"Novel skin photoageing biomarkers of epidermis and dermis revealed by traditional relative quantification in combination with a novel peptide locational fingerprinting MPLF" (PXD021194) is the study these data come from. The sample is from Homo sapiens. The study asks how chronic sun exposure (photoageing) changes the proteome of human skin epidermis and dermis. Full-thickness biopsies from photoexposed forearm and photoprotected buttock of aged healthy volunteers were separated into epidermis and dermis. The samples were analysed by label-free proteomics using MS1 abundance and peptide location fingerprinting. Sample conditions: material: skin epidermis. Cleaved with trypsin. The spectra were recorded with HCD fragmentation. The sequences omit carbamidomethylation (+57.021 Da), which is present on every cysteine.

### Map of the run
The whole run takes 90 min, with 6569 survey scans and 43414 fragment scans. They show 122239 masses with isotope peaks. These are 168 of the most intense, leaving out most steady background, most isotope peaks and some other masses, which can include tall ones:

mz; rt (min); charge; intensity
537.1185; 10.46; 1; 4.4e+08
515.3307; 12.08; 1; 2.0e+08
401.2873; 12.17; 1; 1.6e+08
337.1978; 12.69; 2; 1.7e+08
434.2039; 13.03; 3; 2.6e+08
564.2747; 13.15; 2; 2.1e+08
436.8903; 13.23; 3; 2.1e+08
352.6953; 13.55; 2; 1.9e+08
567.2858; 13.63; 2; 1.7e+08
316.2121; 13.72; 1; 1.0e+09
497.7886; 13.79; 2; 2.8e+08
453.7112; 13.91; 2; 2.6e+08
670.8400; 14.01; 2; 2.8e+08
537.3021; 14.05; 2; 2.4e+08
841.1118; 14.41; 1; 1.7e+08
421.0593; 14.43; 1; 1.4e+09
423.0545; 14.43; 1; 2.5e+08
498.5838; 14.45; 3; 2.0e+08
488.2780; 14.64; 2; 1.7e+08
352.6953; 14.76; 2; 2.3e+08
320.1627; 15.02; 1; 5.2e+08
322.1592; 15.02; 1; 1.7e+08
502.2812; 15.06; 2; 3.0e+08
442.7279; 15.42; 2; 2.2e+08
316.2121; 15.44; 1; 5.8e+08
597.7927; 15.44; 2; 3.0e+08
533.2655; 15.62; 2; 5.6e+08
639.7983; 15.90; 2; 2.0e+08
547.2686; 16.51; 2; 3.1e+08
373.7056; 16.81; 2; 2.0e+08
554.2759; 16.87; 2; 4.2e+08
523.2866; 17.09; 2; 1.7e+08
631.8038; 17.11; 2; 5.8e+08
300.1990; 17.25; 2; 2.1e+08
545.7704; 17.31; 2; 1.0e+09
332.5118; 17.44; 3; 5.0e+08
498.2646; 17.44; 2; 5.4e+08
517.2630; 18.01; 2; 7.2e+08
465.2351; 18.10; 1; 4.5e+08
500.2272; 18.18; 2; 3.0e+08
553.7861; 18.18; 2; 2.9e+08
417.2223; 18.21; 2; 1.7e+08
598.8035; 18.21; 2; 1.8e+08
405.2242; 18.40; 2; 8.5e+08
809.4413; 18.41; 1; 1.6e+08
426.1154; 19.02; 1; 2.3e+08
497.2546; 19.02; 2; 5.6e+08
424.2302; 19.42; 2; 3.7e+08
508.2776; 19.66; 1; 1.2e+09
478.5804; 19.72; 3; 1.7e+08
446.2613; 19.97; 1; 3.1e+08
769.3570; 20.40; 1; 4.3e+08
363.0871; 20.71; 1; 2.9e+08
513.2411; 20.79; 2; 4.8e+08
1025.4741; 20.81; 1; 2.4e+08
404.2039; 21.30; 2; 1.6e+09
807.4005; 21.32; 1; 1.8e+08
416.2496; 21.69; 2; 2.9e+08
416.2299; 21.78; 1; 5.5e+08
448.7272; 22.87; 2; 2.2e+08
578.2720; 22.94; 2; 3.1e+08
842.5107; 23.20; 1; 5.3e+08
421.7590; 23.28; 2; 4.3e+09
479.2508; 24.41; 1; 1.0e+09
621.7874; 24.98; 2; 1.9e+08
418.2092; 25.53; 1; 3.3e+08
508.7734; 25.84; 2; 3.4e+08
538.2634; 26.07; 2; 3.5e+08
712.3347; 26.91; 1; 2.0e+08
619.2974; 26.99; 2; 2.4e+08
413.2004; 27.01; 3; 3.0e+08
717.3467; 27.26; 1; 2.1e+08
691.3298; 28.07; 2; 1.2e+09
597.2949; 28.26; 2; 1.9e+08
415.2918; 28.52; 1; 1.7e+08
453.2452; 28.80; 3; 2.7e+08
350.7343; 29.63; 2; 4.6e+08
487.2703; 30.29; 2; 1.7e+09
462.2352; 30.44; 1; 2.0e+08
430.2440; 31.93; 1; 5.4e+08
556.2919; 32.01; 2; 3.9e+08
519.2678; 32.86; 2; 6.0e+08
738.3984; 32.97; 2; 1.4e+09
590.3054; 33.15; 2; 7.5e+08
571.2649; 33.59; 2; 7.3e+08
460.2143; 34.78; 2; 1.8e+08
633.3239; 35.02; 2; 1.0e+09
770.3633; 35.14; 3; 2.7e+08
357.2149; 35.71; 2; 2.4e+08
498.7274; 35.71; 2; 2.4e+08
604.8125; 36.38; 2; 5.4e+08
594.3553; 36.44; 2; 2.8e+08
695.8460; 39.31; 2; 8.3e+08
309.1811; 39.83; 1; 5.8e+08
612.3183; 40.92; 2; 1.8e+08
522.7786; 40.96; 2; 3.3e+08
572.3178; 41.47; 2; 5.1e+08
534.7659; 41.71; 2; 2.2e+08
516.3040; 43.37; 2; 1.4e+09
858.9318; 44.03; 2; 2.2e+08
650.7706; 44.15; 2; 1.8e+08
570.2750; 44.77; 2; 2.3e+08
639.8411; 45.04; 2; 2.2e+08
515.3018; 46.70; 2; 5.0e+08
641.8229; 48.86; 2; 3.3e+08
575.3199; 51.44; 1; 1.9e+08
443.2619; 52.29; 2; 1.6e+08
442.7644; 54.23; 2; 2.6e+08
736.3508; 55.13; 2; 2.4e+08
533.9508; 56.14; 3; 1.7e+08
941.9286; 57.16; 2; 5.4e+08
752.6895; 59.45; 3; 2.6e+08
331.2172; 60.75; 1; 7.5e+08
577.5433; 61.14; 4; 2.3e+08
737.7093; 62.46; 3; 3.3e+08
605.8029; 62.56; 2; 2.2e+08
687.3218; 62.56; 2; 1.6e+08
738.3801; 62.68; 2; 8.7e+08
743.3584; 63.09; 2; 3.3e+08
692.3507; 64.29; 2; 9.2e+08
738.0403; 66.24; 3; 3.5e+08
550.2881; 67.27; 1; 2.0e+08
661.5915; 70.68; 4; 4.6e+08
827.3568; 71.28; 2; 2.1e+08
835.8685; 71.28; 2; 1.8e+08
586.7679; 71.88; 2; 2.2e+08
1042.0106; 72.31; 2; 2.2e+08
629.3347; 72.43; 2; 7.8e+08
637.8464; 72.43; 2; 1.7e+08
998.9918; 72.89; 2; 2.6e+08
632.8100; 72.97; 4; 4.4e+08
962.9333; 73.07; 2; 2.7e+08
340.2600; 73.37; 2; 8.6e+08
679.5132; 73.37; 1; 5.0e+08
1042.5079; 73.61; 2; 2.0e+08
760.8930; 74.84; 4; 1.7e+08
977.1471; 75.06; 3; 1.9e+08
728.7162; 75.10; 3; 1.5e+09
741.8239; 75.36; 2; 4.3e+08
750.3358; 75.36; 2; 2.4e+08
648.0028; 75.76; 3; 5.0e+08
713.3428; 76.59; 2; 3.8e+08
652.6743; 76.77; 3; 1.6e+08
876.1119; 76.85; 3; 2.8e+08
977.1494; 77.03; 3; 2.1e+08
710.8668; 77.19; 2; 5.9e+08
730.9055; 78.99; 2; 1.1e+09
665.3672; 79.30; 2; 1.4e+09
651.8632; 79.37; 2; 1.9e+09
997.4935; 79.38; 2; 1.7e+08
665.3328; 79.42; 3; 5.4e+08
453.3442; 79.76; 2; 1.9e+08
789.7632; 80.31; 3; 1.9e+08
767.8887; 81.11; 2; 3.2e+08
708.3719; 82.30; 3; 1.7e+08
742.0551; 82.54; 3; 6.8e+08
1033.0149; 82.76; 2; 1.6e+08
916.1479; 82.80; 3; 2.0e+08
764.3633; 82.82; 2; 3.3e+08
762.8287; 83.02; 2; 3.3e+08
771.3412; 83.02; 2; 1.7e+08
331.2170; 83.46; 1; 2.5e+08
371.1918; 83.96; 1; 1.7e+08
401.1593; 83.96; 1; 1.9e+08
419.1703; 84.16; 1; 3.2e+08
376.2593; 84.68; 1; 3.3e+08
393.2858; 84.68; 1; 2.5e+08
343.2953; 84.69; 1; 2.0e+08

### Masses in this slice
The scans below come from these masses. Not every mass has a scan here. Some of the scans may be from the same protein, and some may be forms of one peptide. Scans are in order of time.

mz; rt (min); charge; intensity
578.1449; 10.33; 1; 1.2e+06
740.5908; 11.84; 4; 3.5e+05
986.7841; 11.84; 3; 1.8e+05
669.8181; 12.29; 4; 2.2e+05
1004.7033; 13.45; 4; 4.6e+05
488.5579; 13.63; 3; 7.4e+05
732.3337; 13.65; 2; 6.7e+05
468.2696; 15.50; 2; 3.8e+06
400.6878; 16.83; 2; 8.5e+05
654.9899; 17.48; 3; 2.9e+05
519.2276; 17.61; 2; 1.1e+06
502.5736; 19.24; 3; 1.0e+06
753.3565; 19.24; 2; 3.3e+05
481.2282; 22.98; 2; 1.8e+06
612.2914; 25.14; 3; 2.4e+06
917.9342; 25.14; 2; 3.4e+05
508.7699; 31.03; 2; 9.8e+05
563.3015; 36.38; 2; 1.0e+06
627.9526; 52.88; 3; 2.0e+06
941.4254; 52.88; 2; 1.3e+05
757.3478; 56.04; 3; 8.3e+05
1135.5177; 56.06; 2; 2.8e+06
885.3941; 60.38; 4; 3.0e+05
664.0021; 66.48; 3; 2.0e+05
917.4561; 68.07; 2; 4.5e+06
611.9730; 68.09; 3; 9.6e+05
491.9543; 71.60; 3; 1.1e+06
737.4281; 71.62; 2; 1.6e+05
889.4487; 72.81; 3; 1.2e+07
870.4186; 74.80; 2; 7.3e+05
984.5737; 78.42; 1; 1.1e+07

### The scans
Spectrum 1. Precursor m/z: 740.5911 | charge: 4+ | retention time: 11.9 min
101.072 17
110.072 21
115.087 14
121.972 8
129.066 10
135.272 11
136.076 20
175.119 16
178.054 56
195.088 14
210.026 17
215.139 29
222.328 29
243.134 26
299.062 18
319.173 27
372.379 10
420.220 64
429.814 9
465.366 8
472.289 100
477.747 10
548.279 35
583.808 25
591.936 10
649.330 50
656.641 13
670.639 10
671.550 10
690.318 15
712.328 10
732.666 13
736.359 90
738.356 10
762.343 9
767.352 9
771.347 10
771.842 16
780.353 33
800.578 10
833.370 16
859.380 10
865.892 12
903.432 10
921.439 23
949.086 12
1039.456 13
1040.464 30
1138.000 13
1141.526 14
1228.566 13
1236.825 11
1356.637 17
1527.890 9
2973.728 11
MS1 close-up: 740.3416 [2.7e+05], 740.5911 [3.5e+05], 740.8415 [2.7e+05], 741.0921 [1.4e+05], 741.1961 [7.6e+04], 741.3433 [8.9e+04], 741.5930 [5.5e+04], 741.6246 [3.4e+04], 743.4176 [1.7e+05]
Explained peaks: y1+ 175.119, y3+ 319.173, y4+ 420.220, y5+ 548.279, y6+ 649.330, y7+ 736.359, y9+ 921.439, y11+ 1141.526, y12+ 1228.566, y15++ 780.353, y27+++ 949.086, b2+ 243.134, b16++ 865.892, y9-H2O+ 903.432, y15-H2O++ 771.347, y15-NH3++ 771.842, b20-NH3++ 1039.456, a2+ 215.139, internal-HG 195.088, imm Q 101.072, imm H 110.072, imm Y 136.076
Candidate peptides: {"LETTHGQ(deam)TGDTTRHGHSGYGQSTQTGSR with an M+1 precursor": 0.80, "LETTHGQTGDTTRHGHSGYGQSTQTGSR with an M+2 precursor": 0.10}
Source protein: Filaggrin-2 (FLG2, Q5D862)

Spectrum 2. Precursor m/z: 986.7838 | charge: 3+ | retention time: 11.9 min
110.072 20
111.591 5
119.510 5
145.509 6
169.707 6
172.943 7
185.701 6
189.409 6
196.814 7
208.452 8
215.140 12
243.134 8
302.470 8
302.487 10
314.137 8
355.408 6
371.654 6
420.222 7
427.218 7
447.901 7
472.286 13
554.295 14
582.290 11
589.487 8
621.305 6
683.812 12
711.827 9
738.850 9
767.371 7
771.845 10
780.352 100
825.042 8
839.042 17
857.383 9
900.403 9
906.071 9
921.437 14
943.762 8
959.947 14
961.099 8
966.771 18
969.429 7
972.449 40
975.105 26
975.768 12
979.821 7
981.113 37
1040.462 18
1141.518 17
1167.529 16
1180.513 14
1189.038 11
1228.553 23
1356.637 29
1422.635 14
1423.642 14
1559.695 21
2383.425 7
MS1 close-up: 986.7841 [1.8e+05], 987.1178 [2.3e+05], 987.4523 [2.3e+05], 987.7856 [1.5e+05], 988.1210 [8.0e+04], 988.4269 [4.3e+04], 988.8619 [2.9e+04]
Explained peaks: y4+ 420.222, y9+ 921.437, y12+ 1228.553, y14+ 1422.635, y14++ 711.827, y15+ 1559.695, y15++ 780.352, b2+ 243.134, b5+ 582.290, b7+ 767.371, b10+ 1040.462, b11+ 1141.518, y15-NH3++ 771.845, b4-H2O+ 427.218, b6-H2O+ 621.305, b17-NH3++ 900.403, a2+ 215.140, a5+ 554.295, imm H 110.072, y14+ isotope 1423.642
Candidate peptides: {"LETTHGQTGDTTRHGHSGYGQSTQTGSR with an M+1 precursor": 0.60, "LETTHGQ(deam)TGDTTRHGHSGYGQSTQTGSR": 0.25}
Source protein: Filaggrin-2 (FLG2, Q5D862)

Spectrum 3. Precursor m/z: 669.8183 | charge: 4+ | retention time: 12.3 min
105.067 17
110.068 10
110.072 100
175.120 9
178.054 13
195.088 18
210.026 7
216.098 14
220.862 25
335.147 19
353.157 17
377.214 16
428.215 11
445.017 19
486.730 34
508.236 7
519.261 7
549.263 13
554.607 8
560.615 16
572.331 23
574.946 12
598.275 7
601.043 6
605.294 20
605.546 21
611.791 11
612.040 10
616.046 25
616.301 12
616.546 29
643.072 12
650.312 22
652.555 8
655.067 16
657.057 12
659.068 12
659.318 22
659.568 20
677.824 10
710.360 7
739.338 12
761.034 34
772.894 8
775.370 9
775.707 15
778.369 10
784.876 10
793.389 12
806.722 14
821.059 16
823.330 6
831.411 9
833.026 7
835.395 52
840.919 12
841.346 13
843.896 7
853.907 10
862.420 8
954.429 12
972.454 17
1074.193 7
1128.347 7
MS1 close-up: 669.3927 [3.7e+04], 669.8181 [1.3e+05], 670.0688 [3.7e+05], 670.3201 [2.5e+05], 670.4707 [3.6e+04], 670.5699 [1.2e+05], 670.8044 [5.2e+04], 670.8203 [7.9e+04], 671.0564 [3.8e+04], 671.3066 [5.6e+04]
Explained peaks: y1+ 175.120, y3+ 377.214, y5+ 549.263, y6+ 650.312, y7+ 778.369, y8+ 835.395, y9+ 972.454, y9++ 486.730, y15++ 793.389, y16+++ 574.946, y23+++ 775.370, y24+++ 821.059, y24++++ 616.046, b2+ 216.098, b3+ 353.157, b9+ 841.346, b10+ 954.429, y13-H2O++ 677.824, y15-NH3++ 784.876, b3-H2O+ 335.147, b9-H2O+ 823.330, b17-H2O++ 843.896, internal-HG 195.088, imm H 110.072, y24++++ isotope 616.301, y24++++ 2nd isotope 616.546, y23+++ isotope 775.707
Candidate peptides: {"SQHGESGSAIHGRQ(deam)GTIHGQTGDTTR": 0.80}
Source protein: Filaggrin-2 (FLG2, Q5D862), if the peptide is right

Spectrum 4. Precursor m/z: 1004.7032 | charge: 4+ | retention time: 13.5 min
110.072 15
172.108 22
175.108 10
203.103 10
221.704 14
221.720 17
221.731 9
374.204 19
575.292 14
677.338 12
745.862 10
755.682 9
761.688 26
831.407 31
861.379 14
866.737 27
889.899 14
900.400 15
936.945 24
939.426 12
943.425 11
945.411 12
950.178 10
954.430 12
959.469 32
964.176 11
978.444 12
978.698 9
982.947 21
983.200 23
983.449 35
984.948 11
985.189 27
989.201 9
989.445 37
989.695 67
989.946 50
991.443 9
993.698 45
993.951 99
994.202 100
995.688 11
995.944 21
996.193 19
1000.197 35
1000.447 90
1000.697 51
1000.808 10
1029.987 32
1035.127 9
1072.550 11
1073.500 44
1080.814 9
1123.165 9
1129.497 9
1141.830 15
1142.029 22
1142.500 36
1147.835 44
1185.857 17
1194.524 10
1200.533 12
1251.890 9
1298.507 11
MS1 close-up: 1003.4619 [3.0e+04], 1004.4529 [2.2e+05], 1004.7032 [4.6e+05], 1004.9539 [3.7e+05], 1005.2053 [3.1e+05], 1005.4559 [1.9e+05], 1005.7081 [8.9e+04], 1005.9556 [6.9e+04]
Explained peaks: y5+ 575.292, y8+ 831.407, y9+ 959.469, y10+ 1072.550, y13++ 677.338, y14++ 745.862, y18++ 936.945, y19++ 1029.987, y20++ 1073.500, y21++ 1142.029, y21+++ 761.688, y24+++ 866.737, y29+++ 1035.127, y30+++ 1080.814, y33+++ 1147.835, y37++++ 978.698, b2+ 203.103, b32+++ 1123.165, a2+ 175.108, imm H 110.072
Candidate peptides: {"TTGRRGSGHSESSDSEVHSWGSHTHSGHIQGQAGSQQR with an M+3 precursor": 0.90}
Source protein: Filaggrin-2 (FLG2, Q5D862)

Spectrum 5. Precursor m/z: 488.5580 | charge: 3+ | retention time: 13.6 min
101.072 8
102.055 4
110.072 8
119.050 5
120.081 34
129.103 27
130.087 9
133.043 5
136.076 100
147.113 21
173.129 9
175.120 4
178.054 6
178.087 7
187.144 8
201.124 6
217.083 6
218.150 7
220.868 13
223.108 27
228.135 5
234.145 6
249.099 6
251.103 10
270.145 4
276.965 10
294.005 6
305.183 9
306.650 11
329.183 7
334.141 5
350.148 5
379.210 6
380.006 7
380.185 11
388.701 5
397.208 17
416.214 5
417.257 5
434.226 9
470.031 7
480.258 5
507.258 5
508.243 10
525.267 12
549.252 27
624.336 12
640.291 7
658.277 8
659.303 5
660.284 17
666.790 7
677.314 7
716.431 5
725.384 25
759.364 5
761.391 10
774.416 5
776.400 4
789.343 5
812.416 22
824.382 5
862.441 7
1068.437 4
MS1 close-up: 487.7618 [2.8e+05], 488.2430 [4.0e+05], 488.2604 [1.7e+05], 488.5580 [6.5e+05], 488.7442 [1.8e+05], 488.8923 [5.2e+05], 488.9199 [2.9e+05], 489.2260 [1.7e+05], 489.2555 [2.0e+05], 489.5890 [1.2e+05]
Explained peaks: y1+ 147.113, y2+ 218.150, y3+ 305.183, y4+ 434.226, y5+ 549.252, y6+ 677.314, y7+ 824.382, b3+ 379.210, b4+ 480.258, b5+ 640.291, y1-H2O+ 129.103, y1-NH3+ 130.087, y2-NH3+ 201.124, y4-H2O+ 416.214, y6-H2O+ 659.303, y6-NH3+ 660.284, y9-NH3+ 1068.437, y11-H2O++ 666.790, imm Q 101.072, imm E 102.055, imm H 110.072, imm F 120.081, imm C(cam) 133.043
Candidate peptides: {"IQHTCFQDESAK": 0.99}
Source protein: Plakophilin-1 (PKP1, Q13835)

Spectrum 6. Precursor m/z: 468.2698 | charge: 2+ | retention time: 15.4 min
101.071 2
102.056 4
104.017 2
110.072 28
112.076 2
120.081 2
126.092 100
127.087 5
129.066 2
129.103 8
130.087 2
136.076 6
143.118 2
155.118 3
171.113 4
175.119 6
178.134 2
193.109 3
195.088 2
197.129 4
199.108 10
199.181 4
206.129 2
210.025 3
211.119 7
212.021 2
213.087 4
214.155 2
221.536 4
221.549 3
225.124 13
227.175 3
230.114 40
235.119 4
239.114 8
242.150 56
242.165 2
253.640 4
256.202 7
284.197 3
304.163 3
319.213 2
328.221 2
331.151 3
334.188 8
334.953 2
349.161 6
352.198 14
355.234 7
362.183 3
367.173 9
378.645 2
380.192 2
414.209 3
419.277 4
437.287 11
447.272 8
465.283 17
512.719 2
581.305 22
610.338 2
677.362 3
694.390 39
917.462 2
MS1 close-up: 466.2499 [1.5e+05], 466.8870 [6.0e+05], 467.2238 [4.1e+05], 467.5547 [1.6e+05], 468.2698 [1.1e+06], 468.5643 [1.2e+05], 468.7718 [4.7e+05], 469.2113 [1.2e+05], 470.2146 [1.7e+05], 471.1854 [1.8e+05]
Explained peaks: y1+ 175.119, y4+ 581.305, y5+ 694.390, b2+ 242.150, b3+ 355.234, y5-NH3+ 677.362, b2-NH3+ 225.124, a1+ 101.071, a2+ 214.155, imm Y 136.076
Candidate peptides: {"QLIKDYR": 0.80}
Source protein: 14-3-3 protein theta (YWHAQ, P27348), if the peptide is right

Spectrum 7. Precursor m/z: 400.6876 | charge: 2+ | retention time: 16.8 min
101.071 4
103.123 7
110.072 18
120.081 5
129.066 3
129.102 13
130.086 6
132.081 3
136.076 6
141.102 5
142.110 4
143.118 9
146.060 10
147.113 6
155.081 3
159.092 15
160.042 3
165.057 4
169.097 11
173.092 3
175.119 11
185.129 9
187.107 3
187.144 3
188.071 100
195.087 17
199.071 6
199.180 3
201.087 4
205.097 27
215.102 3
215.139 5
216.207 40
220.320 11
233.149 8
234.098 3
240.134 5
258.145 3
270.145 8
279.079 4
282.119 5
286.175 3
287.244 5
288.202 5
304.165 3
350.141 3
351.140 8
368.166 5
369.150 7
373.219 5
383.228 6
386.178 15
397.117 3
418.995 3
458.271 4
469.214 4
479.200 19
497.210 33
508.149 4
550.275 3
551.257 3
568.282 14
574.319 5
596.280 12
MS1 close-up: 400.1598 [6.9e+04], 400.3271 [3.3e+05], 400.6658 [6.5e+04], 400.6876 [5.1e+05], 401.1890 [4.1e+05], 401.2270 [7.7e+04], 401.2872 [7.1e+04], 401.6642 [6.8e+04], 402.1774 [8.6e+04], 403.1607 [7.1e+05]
Explained peaks: y1+ 205.097, y2+ 304.165, b2+ 195.087, b3+ 282.119, b4+ 369.150, b5+ 497.210, b6+ 596.280, b4-H2O+ 351.140, b5-H2O+ 479.200, a5+ 469.214, a6+ 568.282, imm Q 101.071, imm H 110.072, imm W 159.092
Candidate peptides: {"HGSSQVW": 0.98}
Source protein: Filaggrin-2 (FLG2, Q5D862)

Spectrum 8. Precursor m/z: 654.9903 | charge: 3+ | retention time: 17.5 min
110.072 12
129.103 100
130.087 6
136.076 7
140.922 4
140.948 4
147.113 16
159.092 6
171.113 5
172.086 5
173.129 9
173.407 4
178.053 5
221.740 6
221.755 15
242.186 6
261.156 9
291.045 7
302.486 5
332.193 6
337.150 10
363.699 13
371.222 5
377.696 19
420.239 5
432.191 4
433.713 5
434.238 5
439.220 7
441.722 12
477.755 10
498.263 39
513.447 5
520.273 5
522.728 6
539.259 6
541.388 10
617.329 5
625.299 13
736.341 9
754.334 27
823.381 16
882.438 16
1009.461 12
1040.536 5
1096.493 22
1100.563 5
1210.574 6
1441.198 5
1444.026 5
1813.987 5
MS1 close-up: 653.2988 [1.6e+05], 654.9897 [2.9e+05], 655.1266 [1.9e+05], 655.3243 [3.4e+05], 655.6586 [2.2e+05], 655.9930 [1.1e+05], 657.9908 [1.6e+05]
Explained peaks: y1+ 147.113, y2+ 261.156, y3+ 332.193, y5+ 520.273, y7+ 736.341, y8+ 823.381, y9+ 1009.461, y10+ 1096.493, b6+ 617.329, b7++ 377.696, b8++ 434.238, b9++ 477.755, y1-H2O+ 129.103, y1-NH3+ 130.087, imm H 110.072, imm W 159.092
Candidate peptides: {"KSISNSHLSWSTDSTANK": 0.99}
Source protein: Filaggrin-2 (FLG2, Q5D862)

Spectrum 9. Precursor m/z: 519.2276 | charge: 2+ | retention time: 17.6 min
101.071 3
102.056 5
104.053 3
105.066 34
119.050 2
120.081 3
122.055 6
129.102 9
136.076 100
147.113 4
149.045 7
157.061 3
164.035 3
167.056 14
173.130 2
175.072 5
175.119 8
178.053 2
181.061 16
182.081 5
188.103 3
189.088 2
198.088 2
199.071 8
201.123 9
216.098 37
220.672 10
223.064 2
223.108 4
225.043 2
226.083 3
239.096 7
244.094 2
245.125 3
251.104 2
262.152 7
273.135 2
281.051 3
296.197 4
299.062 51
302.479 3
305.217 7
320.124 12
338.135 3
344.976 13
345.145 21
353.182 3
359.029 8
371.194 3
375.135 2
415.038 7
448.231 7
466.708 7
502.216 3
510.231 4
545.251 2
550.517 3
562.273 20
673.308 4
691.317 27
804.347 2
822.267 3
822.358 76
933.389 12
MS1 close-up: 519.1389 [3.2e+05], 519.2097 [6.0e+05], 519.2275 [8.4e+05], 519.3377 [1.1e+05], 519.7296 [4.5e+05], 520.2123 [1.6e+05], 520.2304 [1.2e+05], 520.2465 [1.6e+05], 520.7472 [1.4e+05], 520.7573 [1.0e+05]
Explained peaks: y1+ 175.119, y2+ 262.152, y3+ 448.231, y4+ 562.273, y5+ 691.317, y6+ 822.358, b2+ 216.098, y2-NH3+ 245.125, y4-NH3+ 545.251, y5-H2O+ 673.308, y6-H2O+ 804.347, y7-NH3+ 933.389, y7-H2O++ 466.708, b2-H2O+ 198.088, b2-NH3+ 199.071, a2+ 188.103, internal-MEN 375.135, imm Q 101.071, imm E 102.056, imm M 104.053
Candidate peptides: {"SQMENWSR": 0.99}
Source protein: Plakophilin-1 (PKP1, Q13835)

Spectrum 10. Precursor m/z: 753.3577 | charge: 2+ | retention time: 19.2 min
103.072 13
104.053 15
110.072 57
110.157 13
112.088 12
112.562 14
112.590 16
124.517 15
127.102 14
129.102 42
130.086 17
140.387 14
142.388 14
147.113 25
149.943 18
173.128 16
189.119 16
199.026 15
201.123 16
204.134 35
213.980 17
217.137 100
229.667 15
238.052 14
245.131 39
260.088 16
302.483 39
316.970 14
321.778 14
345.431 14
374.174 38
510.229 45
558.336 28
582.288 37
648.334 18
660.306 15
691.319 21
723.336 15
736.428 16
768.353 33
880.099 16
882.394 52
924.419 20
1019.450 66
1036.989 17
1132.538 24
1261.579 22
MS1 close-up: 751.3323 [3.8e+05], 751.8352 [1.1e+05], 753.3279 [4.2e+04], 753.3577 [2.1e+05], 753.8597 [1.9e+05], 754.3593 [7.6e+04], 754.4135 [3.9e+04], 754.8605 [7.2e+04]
Explained peaks: y1+ 147.113, y2+ 204.134, y5+ 582.288, y7+ 768.353, y8+ 882.394, y9+ 1019.450, y9++ 510.229, y10+ 1132.538, y11+ 1261.579, b2+ 245.131, b3+ 374.174, b8+ 924.419, y1-H2O+ 129.102, y1-NH3+ 130.086, a2+ 217.137, imm M 104.053, imm H 110.072
Candidate peptides: {"MIELHNGEYSQGK": 0.99}
Source protein: Cathepsin L2 (CTSV, O60911)

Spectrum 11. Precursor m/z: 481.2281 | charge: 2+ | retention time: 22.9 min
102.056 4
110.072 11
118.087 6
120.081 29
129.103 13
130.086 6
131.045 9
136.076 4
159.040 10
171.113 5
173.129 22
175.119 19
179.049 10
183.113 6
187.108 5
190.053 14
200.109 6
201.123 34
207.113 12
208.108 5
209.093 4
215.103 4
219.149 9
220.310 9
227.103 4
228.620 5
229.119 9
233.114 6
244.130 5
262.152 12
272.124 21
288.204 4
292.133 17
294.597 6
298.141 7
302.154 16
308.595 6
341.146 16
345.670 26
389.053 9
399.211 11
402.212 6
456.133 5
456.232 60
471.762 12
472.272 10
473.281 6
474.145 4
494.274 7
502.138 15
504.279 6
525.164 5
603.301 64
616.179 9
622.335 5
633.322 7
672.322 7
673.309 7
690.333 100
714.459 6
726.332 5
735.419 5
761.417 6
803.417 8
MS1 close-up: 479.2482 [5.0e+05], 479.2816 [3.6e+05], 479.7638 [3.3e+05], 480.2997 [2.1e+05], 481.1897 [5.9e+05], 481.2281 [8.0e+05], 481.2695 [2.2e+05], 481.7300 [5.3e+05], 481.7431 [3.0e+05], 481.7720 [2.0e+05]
Explained peaks: y1+ 175.119, y2+ 262.152, y3+ 399.211, y4+ 456.232, y4++ 228.620, y5+ 603.301, y5++ 302.154, y6+ 690.333, y6++ 345.670, y7+ 803.417, y7++ 402.212, b1+ 159.040, b2+ 272.124, y6-H2O+ 672.322, y6-NH3+ 673.309, b3-H2O+ 341.146, a1+ 131.045, a2+ 244.130, internal-LS-CO 173.129, internal-LS-H2O 183.113, internal-LS 201.123, imm H 110.072, imm F 120.081
Candidate peptides: {"(carb)-DLSFGHSR": 0.90}
Source protein: Plakophilin-1 (PKP1, Q13835)

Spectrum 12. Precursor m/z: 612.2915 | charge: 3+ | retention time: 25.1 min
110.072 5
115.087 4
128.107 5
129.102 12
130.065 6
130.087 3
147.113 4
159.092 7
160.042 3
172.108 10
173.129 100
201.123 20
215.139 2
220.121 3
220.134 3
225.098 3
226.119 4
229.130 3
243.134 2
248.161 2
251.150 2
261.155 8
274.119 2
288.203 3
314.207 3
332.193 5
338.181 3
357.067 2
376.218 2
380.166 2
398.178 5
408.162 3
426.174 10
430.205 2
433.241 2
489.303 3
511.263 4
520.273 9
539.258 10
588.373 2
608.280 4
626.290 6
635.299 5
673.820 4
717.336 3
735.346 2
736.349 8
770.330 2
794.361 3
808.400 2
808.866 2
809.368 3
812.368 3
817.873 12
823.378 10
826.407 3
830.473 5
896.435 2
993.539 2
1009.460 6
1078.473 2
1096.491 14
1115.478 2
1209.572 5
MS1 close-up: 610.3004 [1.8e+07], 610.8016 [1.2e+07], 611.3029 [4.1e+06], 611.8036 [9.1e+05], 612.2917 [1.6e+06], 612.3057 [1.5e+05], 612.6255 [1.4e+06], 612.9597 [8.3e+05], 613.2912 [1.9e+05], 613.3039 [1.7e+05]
Compared with scan 8, the neutral mass is about 128.10 Da lighter. The peaks in common include that scan's y1+, y2+, y3+, y5+, y7+, y8+, y9+ and y10+.
Explained peaks: y1+ 147.113, y2+ 261.155, y3+ 332.193, y4+ 433.241, y5+ 520.273, y6+ 635.299, y7+ 736.349, y8+ 823.378, y9+ 1009.460, y10+ 1096.491, y11+ 1209.572, y12++ 673.820, y13++ 717.336, y15++ 817.873, b2+ 201.123, b6+ 626.290, b8+ 826.407, y1-H2O+ 129.102, y1-NH3+ 130.087, y10-H2O+ 1078.473, y15-H2O++ 808.866, b6-H2O+ 608.280, b8-H2O+ 808.400, a2+ 173.129, internal-SH 225.098, internal-HL 251.150, internal-SW 274.119, internal-SHL 338.181, internal-SNSH 426.174, imm H 110.072, imm W 159.092, y15-H2O++ isotope 809.368
Candidate peptides: {"SISNSHLSWSTDSTANK": 0.99}
Source protein: Filaggrin-2 (FLG2, Q5D862)

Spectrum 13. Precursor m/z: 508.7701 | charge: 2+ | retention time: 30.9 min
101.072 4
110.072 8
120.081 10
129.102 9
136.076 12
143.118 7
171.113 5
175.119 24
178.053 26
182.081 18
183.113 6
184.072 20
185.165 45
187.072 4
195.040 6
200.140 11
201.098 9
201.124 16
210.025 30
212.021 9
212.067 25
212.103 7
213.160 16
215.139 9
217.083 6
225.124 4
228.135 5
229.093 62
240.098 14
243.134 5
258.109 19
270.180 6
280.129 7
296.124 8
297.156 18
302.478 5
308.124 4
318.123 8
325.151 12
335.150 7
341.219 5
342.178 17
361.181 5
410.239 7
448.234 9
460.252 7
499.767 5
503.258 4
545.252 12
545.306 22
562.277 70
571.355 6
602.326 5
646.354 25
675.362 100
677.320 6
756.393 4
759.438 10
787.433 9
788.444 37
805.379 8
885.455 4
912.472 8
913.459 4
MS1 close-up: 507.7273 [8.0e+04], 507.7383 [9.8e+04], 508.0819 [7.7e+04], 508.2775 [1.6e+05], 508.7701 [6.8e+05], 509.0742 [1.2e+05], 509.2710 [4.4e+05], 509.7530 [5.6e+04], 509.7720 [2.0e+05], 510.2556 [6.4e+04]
Explained peaks: y1+ 175.119, y2+ 335.150, y3+ 448.234, y4+ 562.277, y5+ 675.362, y6+ 788.444, b2+ 229.093, b3+ 342.178, y2-NH3+ 318.123, y4-NH3+ 545.252, y7-NH3+ 885.455, b2-NH3+ 212.067, b3-NH3+ 325.151, a2+ 201.098, precursor-H2O++ 499.767, internal-NI-CO 200.140, internal-NI 228.135, internal-NII 341.219
Candidate peptides: {"NNIINLCR": 0.99}
Source protein: Plakophilin-1 (PKP1, Q13835)

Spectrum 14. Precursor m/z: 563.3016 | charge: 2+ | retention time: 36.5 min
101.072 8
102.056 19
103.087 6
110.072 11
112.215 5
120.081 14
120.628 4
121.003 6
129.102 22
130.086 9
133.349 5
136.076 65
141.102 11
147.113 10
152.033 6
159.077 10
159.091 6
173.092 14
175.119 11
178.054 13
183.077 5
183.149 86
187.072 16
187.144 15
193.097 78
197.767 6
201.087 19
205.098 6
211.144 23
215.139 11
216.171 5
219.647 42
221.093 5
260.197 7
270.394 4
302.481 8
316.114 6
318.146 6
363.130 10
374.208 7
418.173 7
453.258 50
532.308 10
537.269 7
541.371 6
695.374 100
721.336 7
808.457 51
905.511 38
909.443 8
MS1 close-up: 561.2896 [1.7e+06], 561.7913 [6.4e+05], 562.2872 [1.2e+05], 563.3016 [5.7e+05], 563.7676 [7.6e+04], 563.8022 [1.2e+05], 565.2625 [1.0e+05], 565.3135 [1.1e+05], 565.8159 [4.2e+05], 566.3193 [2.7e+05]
Explained peaks: y1+ 147.113, y2+ 260.197, y5+ 532.308, y6+ 695.374, y7+ 808.457, y8+ 905.511, y8++ 453.258, b2+ 221.093, b3+ 318.146, y1-H2O+ 129.102, y1-NH3+ 130.086, a2+ 193.097, internal-GT 159.077, internal-PI-CO 183.149, internal-TL-CO 187.144, internal-PI 211.144, internal-TL 215.139, internal-YPI 374.208, internal-YPIY 537.269, imm Y 136.076
Candidate peptides: {"GYPIYNGTLK": 0.99}
Source protein: Plakophilin-1 (PKP1, Q13835)

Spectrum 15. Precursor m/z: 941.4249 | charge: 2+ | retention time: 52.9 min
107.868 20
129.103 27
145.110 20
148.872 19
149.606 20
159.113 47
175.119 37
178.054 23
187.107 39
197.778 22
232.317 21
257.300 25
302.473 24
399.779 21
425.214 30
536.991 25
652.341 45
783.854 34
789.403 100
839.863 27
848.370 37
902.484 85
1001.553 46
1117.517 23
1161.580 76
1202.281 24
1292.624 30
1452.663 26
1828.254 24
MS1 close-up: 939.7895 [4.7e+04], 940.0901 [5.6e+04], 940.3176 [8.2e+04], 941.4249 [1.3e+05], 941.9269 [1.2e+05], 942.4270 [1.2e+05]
Explained peaks: y1+ 175.119, y3+ 425.214, y5+ 652.341, y6+ 789.403, y7+ 902.484, y8+ 1001.553, y9+ 1161.580, y10+ 1292.624, y11+ 1452.663, y12++ 783.854, y13++ 848.370, b2+ 187.107, y13-NH3++ 839.863, a2+ 159.113
Candidate peptides: {"SVENCMCVLHNLSYR": 0.99}
Source protein: Plakophilin-1 (PKP1, Q13835)

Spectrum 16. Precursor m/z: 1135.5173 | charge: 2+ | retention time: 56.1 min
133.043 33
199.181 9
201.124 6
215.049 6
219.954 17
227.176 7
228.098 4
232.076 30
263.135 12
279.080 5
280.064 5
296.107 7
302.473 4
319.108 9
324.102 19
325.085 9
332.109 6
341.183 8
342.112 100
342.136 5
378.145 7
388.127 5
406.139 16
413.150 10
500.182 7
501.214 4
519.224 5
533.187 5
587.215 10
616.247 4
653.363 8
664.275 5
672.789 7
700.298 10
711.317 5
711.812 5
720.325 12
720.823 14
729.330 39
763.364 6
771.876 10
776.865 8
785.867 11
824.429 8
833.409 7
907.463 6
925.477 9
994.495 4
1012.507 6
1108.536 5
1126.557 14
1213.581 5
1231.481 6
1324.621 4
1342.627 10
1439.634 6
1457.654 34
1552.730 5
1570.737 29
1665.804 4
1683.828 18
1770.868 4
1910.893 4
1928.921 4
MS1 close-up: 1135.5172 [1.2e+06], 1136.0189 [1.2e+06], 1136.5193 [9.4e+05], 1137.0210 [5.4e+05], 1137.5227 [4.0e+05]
Explained peaks: y2+ 342.112, y3+ 413.150, y4+ 500.182, y5+ 587.215, y6+ 700.298, b2+ 227.176, b6+ 653.363, b8+ 824.429, b9+ 925.477, b10+ 1012.507, b11+ 1126.557, b12+ 1213.581, b13+ 1342.627, b14+ 1457.654, b14++ 729.330, b15+ 1570.737, b15++ 785.867, b16+ 1683.828, b17+ 1770.868, b19+ 1928.921, y2-H2O+ 324.102, b9-H2O+ 907.463, b10-H2O+ 994.495, b11-H2O+ 1108.536, b13-H2O+ 1324.621, b14-H2O+ 1439.634, b14-H2O++ 720.325, b14-NH3++ 720.823, b15-H2O+ 1552.730, b15-H2O++ 776.865, b16-H2O+ 1665.804, b16-H2O++ 833.409, a2+ 199.181, internal-LS 201.124, internal-AC 232.076, internal-SAC 319.108, internal-SED 332.109, internal-SSAC 406.139, imm C(cam) 133.043
Candidate peptides: {"LLTSHTGNTSNSEDILSSACY": 0.99}
Source protein: Plakophilin-1 (PKP1, Q13835)

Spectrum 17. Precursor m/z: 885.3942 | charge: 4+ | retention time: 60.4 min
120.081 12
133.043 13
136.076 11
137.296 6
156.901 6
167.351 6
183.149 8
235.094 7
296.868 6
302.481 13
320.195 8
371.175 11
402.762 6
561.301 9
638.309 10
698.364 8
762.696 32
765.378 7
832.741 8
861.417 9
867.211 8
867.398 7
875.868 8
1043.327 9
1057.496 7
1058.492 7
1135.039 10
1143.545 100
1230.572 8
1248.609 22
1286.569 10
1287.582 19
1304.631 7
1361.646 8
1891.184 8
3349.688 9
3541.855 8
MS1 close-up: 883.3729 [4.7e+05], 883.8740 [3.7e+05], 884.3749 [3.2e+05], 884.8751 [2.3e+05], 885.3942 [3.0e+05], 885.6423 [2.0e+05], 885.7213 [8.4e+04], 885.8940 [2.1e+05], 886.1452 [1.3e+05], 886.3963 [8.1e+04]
Explained peaks: y5+ 561.301, y6+ 698.364, y7+ 861.417, y11+ 1304.631, y12+ 1361.646, y20++ 1143.545, y20+++ 762.696, y22++ 1248.609, y22+++ 832.741, b8+ 1043.327, y20-NH3++ 1135.039, a2+ 235.094, internal-CPL 371.175, imm C(cam) 133.043, imm Y 136.076
Candidate peptides: {"MMNNNYDCPLPEEETNPKGSGWLYHSDAIR": 0.60}
Source protein: Plakophilin-1 (PKP1, Q13835), if the peptide is right

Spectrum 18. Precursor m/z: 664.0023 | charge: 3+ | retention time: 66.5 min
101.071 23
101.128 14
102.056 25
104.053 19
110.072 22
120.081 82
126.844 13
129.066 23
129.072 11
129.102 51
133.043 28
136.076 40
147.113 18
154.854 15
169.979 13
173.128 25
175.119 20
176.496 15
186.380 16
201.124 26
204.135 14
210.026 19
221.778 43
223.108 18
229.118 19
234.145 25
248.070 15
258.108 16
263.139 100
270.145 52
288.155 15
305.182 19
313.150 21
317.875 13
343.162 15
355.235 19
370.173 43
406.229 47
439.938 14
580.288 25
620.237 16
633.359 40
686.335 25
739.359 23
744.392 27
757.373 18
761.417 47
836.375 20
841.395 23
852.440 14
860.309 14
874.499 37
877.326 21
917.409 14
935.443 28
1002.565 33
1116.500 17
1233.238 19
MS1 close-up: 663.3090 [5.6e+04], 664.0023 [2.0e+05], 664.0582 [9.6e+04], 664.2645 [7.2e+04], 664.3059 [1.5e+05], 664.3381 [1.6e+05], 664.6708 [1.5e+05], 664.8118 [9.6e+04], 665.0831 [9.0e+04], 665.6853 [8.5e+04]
Explained peaks: y1+ 147.113, y2+ 234.145, y3+ 305.182, y4+ 406.229, y6+ 633.359, y7+ 761.417, y8+ 874.499, y10+ 1002.565, b3+ 343.162, b6+ 686.335, b7+ 757.373, b8+ 917.409, b11+ 1116.500, y3-NH3+ 288.155, y7-NH3+ 744.392, b5-H2O++ 270.145, b7-H2O+ 739.359, a1+ 129.102, imm Q 101.071, imm E 102.056, imm C(cam) 133.043
Candidate peptides: {"(fo)-KDATLEACAGALQNLTASK": 0.75, "KDAT(fo)LEACAGALQNLTASK": 0.10}
Source protein: Plakophilin-1 (PKP1, Q13835)

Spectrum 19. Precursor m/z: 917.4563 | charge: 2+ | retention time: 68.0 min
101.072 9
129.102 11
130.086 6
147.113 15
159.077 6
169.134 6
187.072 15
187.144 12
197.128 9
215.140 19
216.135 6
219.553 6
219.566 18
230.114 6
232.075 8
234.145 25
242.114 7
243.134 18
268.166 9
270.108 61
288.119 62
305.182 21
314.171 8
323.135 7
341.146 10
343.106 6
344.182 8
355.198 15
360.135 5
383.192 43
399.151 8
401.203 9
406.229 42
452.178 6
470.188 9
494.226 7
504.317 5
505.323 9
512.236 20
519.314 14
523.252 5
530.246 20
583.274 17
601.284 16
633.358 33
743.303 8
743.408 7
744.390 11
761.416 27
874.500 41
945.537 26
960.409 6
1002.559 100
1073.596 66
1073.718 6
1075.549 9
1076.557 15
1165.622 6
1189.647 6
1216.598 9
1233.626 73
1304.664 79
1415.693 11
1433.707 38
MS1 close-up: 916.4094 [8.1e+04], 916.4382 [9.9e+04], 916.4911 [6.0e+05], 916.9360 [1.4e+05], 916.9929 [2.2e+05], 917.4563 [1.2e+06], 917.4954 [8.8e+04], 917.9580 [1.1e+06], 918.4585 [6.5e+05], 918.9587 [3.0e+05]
Explained peaks: y1+ 147.113, y2+ 234.145, y3+ 305.182, y4+ 406.229, y5+ 519.314, y6+ 633.358, y7+ 761.416, y8+ 874.500, y9+ 945.537, y10+ 1002.559, y11+ 1073.596, y12+ 1233.626, y13+ 1304.664, y14+ 1433.707, b2+ 187.072, b3+ 288.119, b4+ 401.203, b5+ 530.246, b6+ 601.284, b10+ 960.409, y1-H2O+ 129.102, y1-NH3+ 130.086, y2-H2O+ 216.135, y7-H2O+ 743.408, y7-NH3+ 744.390, y12-NH3+ 1216.598, y14-H2O+ 1415.693, b3-H2O+ 270.108, b4-H2O+ 383.192, b5-H2O+ 512.236, b6-H2O+ 583.274, b7-H2O+ 743.303, a2+ 159.077, internal-TL-CO 187.144, internal-TL-H2O 197.128, internal-TL 215.140, internal-AC 232.075, internal-LE 243.134, internal-LEA 314.171, internal-TLE 344.182, internal-ACAG 360.135, imm Q 101.072
Candidate peptides: {"DATLEACAGALQNLTASK": 0.99}
Source protein: Plakophilin-1 (PKP1, Q13835)

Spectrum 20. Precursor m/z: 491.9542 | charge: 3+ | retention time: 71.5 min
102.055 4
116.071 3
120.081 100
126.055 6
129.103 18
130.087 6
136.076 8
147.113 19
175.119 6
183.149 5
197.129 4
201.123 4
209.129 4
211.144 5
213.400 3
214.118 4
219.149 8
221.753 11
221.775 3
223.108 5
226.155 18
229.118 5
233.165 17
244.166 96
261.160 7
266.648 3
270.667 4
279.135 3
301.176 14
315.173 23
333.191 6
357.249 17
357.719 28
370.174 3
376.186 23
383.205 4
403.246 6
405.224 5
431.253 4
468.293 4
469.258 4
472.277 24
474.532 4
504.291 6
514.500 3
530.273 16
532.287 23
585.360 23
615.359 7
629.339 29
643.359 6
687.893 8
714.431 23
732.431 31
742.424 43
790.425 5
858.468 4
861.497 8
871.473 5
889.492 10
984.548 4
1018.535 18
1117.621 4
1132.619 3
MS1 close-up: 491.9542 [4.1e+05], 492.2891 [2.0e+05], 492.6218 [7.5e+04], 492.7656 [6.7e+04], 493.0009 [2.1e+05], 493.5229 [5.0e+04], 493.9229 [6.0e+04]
Explained peaks: y1+ 147.113, y2+ 244.166, y3+ 357.249, y4+ 472.277, y5+ 585.360, y6+ 732.431, y11++ 687.893, b3+ 403.246, b4+ 532.287, b4++ 266.648, b5+ 629.339, b5++ 315.173, b6+ 742.424, b7+ 889.492, y1-H2O+ 129.103, y1-NH3+ 130.087, y2-H2O+ 226.155, a2+ 219.149, a4+ 504.291, a6+ 714.431, a7+ 861.497, internal-PL-CO 183.149, internal-LD-CO 201.123, internal-PL 211.144, internal-LD 229.118, internal-LF-CO 233.165, internal-LF 261.160, internal-FLD 376.186, internal-REP 383.205, internal-FREP 530.273, imm E 102.055, imm F 120.081
Candidate peptides: {"VFREPLFLDLPK": 0.99}
Source protein: Cathepsin L2 (CTSV, O60911)

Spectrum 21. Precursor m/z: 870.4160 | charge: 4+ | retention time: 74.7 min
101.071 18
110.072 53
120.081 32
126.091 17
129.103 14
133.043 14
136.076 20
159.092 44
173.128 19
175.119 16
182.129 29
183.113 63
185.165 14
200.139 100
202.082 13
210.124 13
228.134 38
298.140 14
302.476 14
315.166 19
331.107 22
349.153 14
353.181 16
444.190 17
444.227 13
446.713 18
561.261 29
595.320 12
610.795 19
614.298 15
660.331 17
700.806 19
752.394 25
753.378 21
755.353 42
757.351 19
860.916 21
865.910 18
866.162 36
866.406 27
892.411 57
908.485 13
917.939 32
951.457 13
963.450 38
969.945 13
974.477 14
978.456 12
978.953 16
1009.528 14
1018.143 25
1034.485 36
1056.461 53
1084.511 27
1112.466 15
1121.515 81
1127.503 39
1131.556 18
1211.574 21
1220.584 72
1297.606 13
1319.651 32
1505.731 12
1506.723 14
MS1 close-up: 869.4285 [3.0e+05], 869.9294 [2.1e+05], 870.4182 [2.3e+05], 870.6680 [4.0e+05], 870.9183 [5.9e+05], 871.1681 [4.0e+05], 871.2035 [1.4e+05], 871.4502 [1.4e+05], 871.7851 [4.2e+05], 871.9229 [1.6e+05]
Explained peaks: y11+ 1220.584, y11++ 610.795, y12+ 1319.651, y12++ 660.331, y19++ 1084.511, y1-H2O+ 129.103, precursor-NH3++++ 865.910, imm F 120.081, imm Y 136.076, precursor-NH3++++ isotope 866.162, precursor-NH3++++ 2nd isotope 866.406
Candidate peptides: {"KNKFANTMEFVEDYLN(deam)NVVSEAVPFANEEK with an M+1 precursor": 0.25, "KNKFANTMEFVEDYLNN(deam)VVSEAVPFANEEK with an M+1 precursor": 0.25}
Source protein: Inositol 1,4,5-trisphosphate-gated calcium channel ITPR3 (ITPR3, Q14573), if the peptide is right

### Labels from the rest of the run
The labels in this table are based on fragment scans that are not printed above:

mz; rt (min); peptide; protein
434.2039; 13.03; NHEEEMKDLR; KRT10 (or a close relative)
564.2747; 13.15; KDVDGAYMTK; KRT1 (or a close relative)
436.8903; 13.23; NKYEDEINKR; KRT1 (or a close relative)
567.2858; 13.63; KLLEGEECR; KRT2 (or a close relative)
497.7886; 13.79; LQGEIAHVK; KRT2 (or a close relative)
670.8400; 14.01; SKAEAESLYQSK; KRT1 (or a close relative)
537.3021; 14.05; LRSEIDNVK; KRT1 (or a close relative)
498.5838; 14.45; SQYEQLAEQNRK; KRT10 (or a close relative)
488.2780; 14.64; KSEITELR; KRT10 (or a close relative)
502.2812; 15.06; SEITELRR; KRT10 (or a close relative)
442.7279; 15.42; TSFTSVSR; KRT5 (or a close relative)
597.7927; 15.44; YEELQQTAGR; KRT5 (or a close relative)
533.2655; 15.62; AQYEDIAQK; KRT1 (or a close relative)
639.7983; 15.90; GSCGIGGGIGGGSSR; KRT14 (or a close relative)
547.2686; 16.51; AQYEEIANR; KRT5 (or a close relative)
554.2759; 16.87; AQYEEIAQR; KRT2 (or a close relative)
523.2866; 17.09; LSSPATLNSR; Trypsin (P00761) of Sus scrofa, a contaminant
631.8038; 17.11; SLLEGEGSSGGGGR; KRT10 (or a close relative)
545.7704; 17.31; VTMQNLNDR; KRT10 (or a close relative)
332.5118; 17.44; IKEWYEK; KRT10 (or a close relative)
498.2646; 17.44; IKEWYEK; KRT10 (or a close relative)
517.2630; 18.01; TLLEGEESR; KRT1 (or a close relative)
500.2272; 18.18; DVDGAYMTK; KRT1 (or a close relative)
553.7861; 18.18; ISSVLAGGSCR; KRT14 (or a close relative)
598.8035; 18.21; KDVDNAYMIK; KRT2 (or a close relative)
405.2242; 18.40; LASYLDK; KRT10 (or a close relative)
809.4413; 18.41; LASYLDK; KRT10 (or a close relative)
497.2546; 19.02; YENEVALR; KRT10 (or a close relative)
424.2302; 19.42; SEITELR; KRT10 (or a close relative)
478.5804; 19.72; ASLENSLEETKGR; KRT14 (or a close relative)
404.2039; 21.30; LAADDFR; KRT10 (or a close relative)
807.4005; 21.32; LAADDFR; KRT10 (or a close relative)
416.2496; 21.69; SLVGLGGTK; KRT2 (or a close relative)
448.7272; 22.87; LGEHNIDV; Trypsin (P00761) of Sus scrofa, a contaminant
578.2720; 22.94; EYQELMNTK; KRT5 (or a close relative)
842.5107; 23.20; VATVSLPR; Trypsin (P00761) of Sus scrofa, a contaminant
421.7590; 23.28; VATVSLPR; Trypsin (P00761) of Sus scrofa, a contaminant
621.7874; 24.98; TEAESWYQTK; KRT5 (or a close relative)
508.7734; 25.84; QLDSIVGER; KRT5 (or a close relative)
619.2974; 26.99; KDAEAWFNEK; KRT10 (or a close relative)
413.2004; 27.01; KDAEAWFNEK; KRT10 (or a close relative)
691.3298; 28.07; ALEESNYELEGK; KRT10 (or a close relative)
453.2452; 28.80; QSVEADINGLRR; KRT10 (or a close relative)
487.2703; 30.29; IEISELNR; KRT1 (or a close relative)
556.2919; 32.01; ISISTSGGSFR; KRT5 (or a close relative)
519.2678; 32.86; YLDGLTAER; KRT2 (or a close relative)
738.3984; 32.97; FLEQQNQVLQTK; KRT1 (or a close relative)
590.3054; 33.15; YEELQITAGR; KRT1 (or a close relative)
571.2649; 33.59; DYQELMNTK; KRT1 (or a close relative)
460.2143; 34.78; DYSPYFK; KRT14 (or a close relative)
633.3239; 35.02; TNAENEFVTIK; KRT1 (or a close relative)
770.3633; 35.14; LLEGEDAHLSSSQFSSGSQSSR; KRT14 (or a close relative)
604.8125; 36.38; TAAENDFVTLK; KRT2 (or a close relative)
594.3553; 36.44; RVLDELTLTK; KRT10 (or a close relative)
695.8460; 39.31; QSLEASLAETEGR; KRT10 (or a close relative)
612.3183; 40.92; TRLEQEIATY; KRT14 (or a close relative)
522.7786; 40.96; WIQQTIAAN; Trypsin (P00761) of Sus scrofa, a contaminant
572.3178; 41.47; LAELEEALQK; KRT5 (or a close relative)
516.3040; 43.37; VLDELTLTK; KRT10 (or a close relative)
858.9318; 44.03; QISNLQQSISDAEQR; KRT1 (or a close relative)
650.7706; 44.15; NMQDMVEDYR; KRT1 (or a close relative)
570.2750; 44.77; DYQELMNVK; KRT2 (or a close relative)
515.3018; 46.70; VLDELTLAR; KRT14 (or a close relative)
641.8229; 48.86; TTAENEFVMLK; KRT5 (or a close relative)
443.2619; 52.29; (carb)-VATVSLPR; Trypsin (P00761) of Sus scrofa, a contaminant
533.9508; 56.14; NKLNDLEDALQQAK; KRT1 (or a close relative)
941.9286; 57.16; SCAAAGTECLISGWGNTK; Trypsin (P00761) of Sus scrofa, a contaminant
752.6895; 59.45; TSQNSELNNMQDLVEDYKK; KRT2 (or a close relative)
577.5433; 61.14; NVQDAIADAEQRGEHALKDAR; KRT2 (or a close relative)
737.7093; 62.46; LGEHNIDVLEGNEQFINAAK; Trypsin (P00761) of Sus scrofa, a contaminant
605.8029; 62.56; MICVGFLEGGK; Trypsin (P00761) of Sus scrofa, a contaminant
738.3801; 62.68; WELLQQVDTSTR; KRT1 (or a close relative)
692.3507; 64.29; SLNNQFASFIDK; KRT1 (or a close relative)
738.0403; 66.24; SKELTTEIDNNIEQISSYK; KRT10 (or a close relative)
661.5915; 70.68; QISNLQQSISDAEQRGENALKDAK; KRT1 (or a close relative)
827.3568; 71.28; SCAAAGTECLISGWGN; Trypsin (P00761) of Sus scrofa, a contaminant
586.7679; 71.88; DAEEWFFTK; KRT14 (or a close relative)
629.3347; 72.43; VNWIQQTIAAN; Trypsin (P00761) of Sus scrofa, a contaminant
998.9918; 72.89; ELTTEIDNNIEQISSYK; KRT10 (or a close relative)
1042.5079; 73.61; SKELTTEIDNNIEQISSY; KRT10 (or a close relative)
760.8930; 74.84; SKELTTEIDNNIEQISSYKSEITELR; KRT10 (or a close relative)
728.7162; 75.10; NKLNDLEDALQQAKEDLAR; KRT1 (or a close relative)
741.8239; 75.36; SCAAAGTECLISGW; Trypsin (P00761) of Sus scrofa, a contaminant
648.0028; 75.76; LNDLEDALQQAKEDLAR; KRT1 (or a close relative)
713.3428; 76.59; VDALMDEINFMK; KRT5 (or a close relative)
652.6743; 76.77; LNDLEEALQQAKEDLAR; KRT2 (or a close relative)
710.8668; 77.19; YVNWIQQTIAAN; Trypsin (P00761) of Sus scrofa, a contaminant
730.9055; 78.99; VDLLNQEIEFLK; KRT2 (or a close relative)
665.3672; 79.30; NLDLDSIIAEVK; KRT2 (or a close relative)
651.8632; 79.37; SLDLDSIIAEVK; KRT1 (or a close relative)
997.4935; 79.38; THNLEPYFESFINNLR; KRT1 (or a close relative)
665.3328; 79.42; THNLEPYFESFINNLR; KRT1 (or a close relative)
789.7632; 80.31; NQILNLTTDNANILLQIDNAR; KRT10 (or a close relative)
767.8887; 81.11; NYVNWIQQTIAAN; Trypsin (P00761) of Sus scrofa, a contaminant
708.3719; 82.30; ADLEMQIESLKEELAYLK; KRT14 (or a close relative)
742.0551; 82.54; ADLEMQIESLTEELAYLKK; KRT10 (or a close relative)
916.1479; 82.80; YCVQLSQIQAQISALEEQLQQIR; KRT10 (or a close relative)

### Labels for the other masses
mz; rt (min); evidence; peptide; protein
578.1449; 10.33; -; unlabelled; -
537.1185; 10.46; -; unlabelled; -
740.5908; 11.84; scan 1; LETTHGQ(deam)TGDTTRHGHSGYGQSTQTGSR with an M+1 precursor (uncertain); FLG2
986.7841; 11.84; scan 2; LETTHGQTGDTTRHGHSGYGQSTQTGSR with an M+1 precursor (uncertain); FLG2
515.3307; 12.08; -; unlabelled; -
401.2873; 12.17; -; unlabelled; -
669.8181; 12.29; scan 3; SQHGESGSAIHGRQ(deam)GTIHGQTGDTTR (uncertain); FLG2, if the peptide is right
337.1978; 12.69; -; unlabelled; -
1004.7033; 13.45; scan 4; TTGRRGSGHSESSDSEVHSWGSHTHSGHIQGQAGSQQR with an M+3 precursor; FLG2
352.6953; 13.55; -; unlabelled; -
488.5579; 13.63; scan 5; IQHTCFQDESAK; PKP1
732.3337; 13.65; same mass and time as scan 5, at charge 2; IQHTCFQDESAK; PKP1
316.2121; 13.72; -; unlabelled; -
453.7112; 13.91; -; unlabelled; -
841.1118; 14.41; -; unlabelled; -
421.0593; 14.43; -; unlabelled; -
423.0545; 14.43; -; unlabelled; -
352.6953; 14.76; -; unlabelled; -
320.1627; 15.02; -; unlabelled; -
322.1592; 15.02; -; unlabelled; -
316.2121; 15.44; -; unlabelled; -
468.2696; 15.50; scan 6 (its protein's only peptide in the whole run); QLIKDYR (uncertain); YWHAQ, if the peptide is right (rests on one peptide)
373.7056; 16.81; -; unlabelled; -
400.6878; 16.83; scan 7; HGSSQVW; FLG2
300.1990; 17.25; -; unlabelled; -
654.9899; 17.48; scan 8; KSISNSHLSWSTDSTANK; FLG2
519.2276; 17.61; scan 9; SQMENWSR; PKP1
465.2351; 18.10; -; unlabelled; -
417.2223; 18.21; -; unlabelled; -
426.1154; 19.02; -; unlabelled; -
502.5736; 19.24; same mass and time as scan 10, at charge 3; MIELHNGEYSQGK; CTSV
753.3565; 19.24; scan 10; MIELHNGEYSQGK; CTSV
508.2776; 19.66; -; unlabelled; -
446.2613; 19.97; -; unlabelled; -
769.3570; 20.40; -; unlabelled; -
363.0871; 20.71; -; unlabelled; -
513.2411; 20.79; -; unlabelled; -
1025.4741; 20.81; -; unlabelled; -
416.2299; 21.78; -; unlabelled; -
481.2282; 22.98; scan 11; (carb)-DLSFGHSR; PKP1
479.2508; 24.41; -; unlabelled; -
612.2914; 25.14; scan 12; SISNSHLSWSTDSTANK; FLG2
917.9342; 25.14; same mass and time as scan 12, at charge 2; SISNSHLSWSTDSTANK; FLG2
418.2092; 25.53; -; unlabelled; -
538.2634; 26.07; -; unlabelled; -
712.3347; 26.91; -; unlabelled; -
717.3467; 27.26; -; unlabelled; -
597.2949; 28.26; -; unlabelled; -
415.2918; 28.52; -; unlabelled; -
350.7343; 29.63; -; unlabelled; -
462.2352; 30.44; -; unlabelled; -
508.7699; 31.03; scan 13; NNIINLCR; PKP1
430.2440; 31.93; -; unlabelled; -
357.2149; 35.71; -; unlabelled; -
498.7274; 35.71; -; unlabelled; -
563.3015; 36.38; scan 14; GYPIYNGTLK; PKP1
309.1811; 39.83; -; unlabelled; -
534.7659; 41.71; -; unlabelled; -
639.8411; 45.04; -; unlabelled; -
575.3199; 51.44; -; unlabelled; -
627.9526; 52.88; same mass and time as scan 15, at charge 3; SVENCMCVLHNLSYR; PKP1
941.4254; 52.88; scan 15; SVENCMCVLHNLSYR; PKP1
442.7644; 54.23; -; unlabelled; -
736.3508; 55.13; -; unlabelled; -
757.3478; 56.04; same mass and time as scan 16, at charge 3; LLTSHTGNTSNSEDILSSACY; PKP1
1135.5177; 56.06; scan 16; LLTSHTGNTSNSEDILSSACY; PKP1
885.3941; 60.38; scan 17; MMNNNYDCPLPEEETNPKGSGWLYHSDAIR (uncertain); PKP1, if the peptide is right
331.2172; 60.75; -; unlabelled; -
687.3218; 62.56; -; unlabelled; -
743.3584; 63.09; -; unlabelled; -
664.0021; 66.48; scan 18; (fo)-KDATLEACAGALQNLTASK (site uncertain); PKP1
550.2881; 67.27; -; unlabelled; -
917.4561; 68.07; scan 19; DATLEACAGALQNLTASK; PKP1
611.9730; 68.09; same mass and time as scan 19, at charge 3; DATLEACAGALQNLTASK; PKP1
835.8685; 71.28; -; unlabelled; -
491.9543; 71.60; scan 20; VFREPLFLDLPK; CTSV
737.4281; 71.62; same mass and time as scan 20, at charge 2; VFREPLFLDLPK; CTSV
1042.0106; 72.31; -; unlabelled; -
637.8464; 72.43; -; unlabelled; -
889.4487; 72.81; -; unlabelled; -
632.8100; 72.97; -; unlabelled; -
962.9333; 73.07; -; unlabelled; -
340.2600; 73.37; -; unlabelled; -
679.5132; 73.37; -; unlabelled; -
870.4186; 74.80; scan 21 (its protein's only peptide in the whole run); KNKFANTMEFVEDYLN(deam)NVVSEAVPFANEEK with an M+1 precursor (only a guess); ITPR3, if the peptide is right (rests on one peptide)
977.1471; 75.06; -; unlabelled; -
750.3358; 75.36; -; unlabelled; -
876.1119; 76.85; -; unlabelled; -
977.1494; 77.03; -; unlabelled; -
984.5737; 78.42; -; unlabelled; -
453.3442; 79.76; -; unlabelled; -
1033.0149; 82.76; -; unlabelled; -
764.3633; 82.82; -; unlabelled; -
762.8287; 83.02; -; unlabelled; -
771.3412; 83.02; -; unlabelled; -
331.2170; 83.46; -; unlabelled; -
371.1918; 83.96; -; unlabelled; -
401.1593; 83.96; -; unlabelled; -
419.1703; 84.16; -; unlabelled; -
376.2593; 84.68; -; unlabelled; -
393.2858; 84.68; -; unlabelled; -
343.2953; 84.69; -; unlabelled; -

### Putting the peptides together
- Scans 1, 2, 4, 7, 8 and 12: 5 peptides of Filaggrin-2 (FLG2, Q5D862). These scans cover residues 2247-2284, 2294-2321, 2338-2344 and 2369-2386 of its 2391 residues. Scan 3 may belong here too.
- Scans 5, 9, 11, 13, 14, 15, 16, 18 and 19: 9 peptides of Plakophilin-1 (PKP1, Q13835). These scans cover residues 100-109, 121-128, 223-230, 269-280, 471-485, 561-579, 643-663 and 686-693 of its 747 residues. Scan 17 may belong here too.
- Scans 10 and 20: 2 peptides of Cathepsin L2 (CTSV, O60911). These scans cover residues 58-70 and 105-116 of its 334 residues.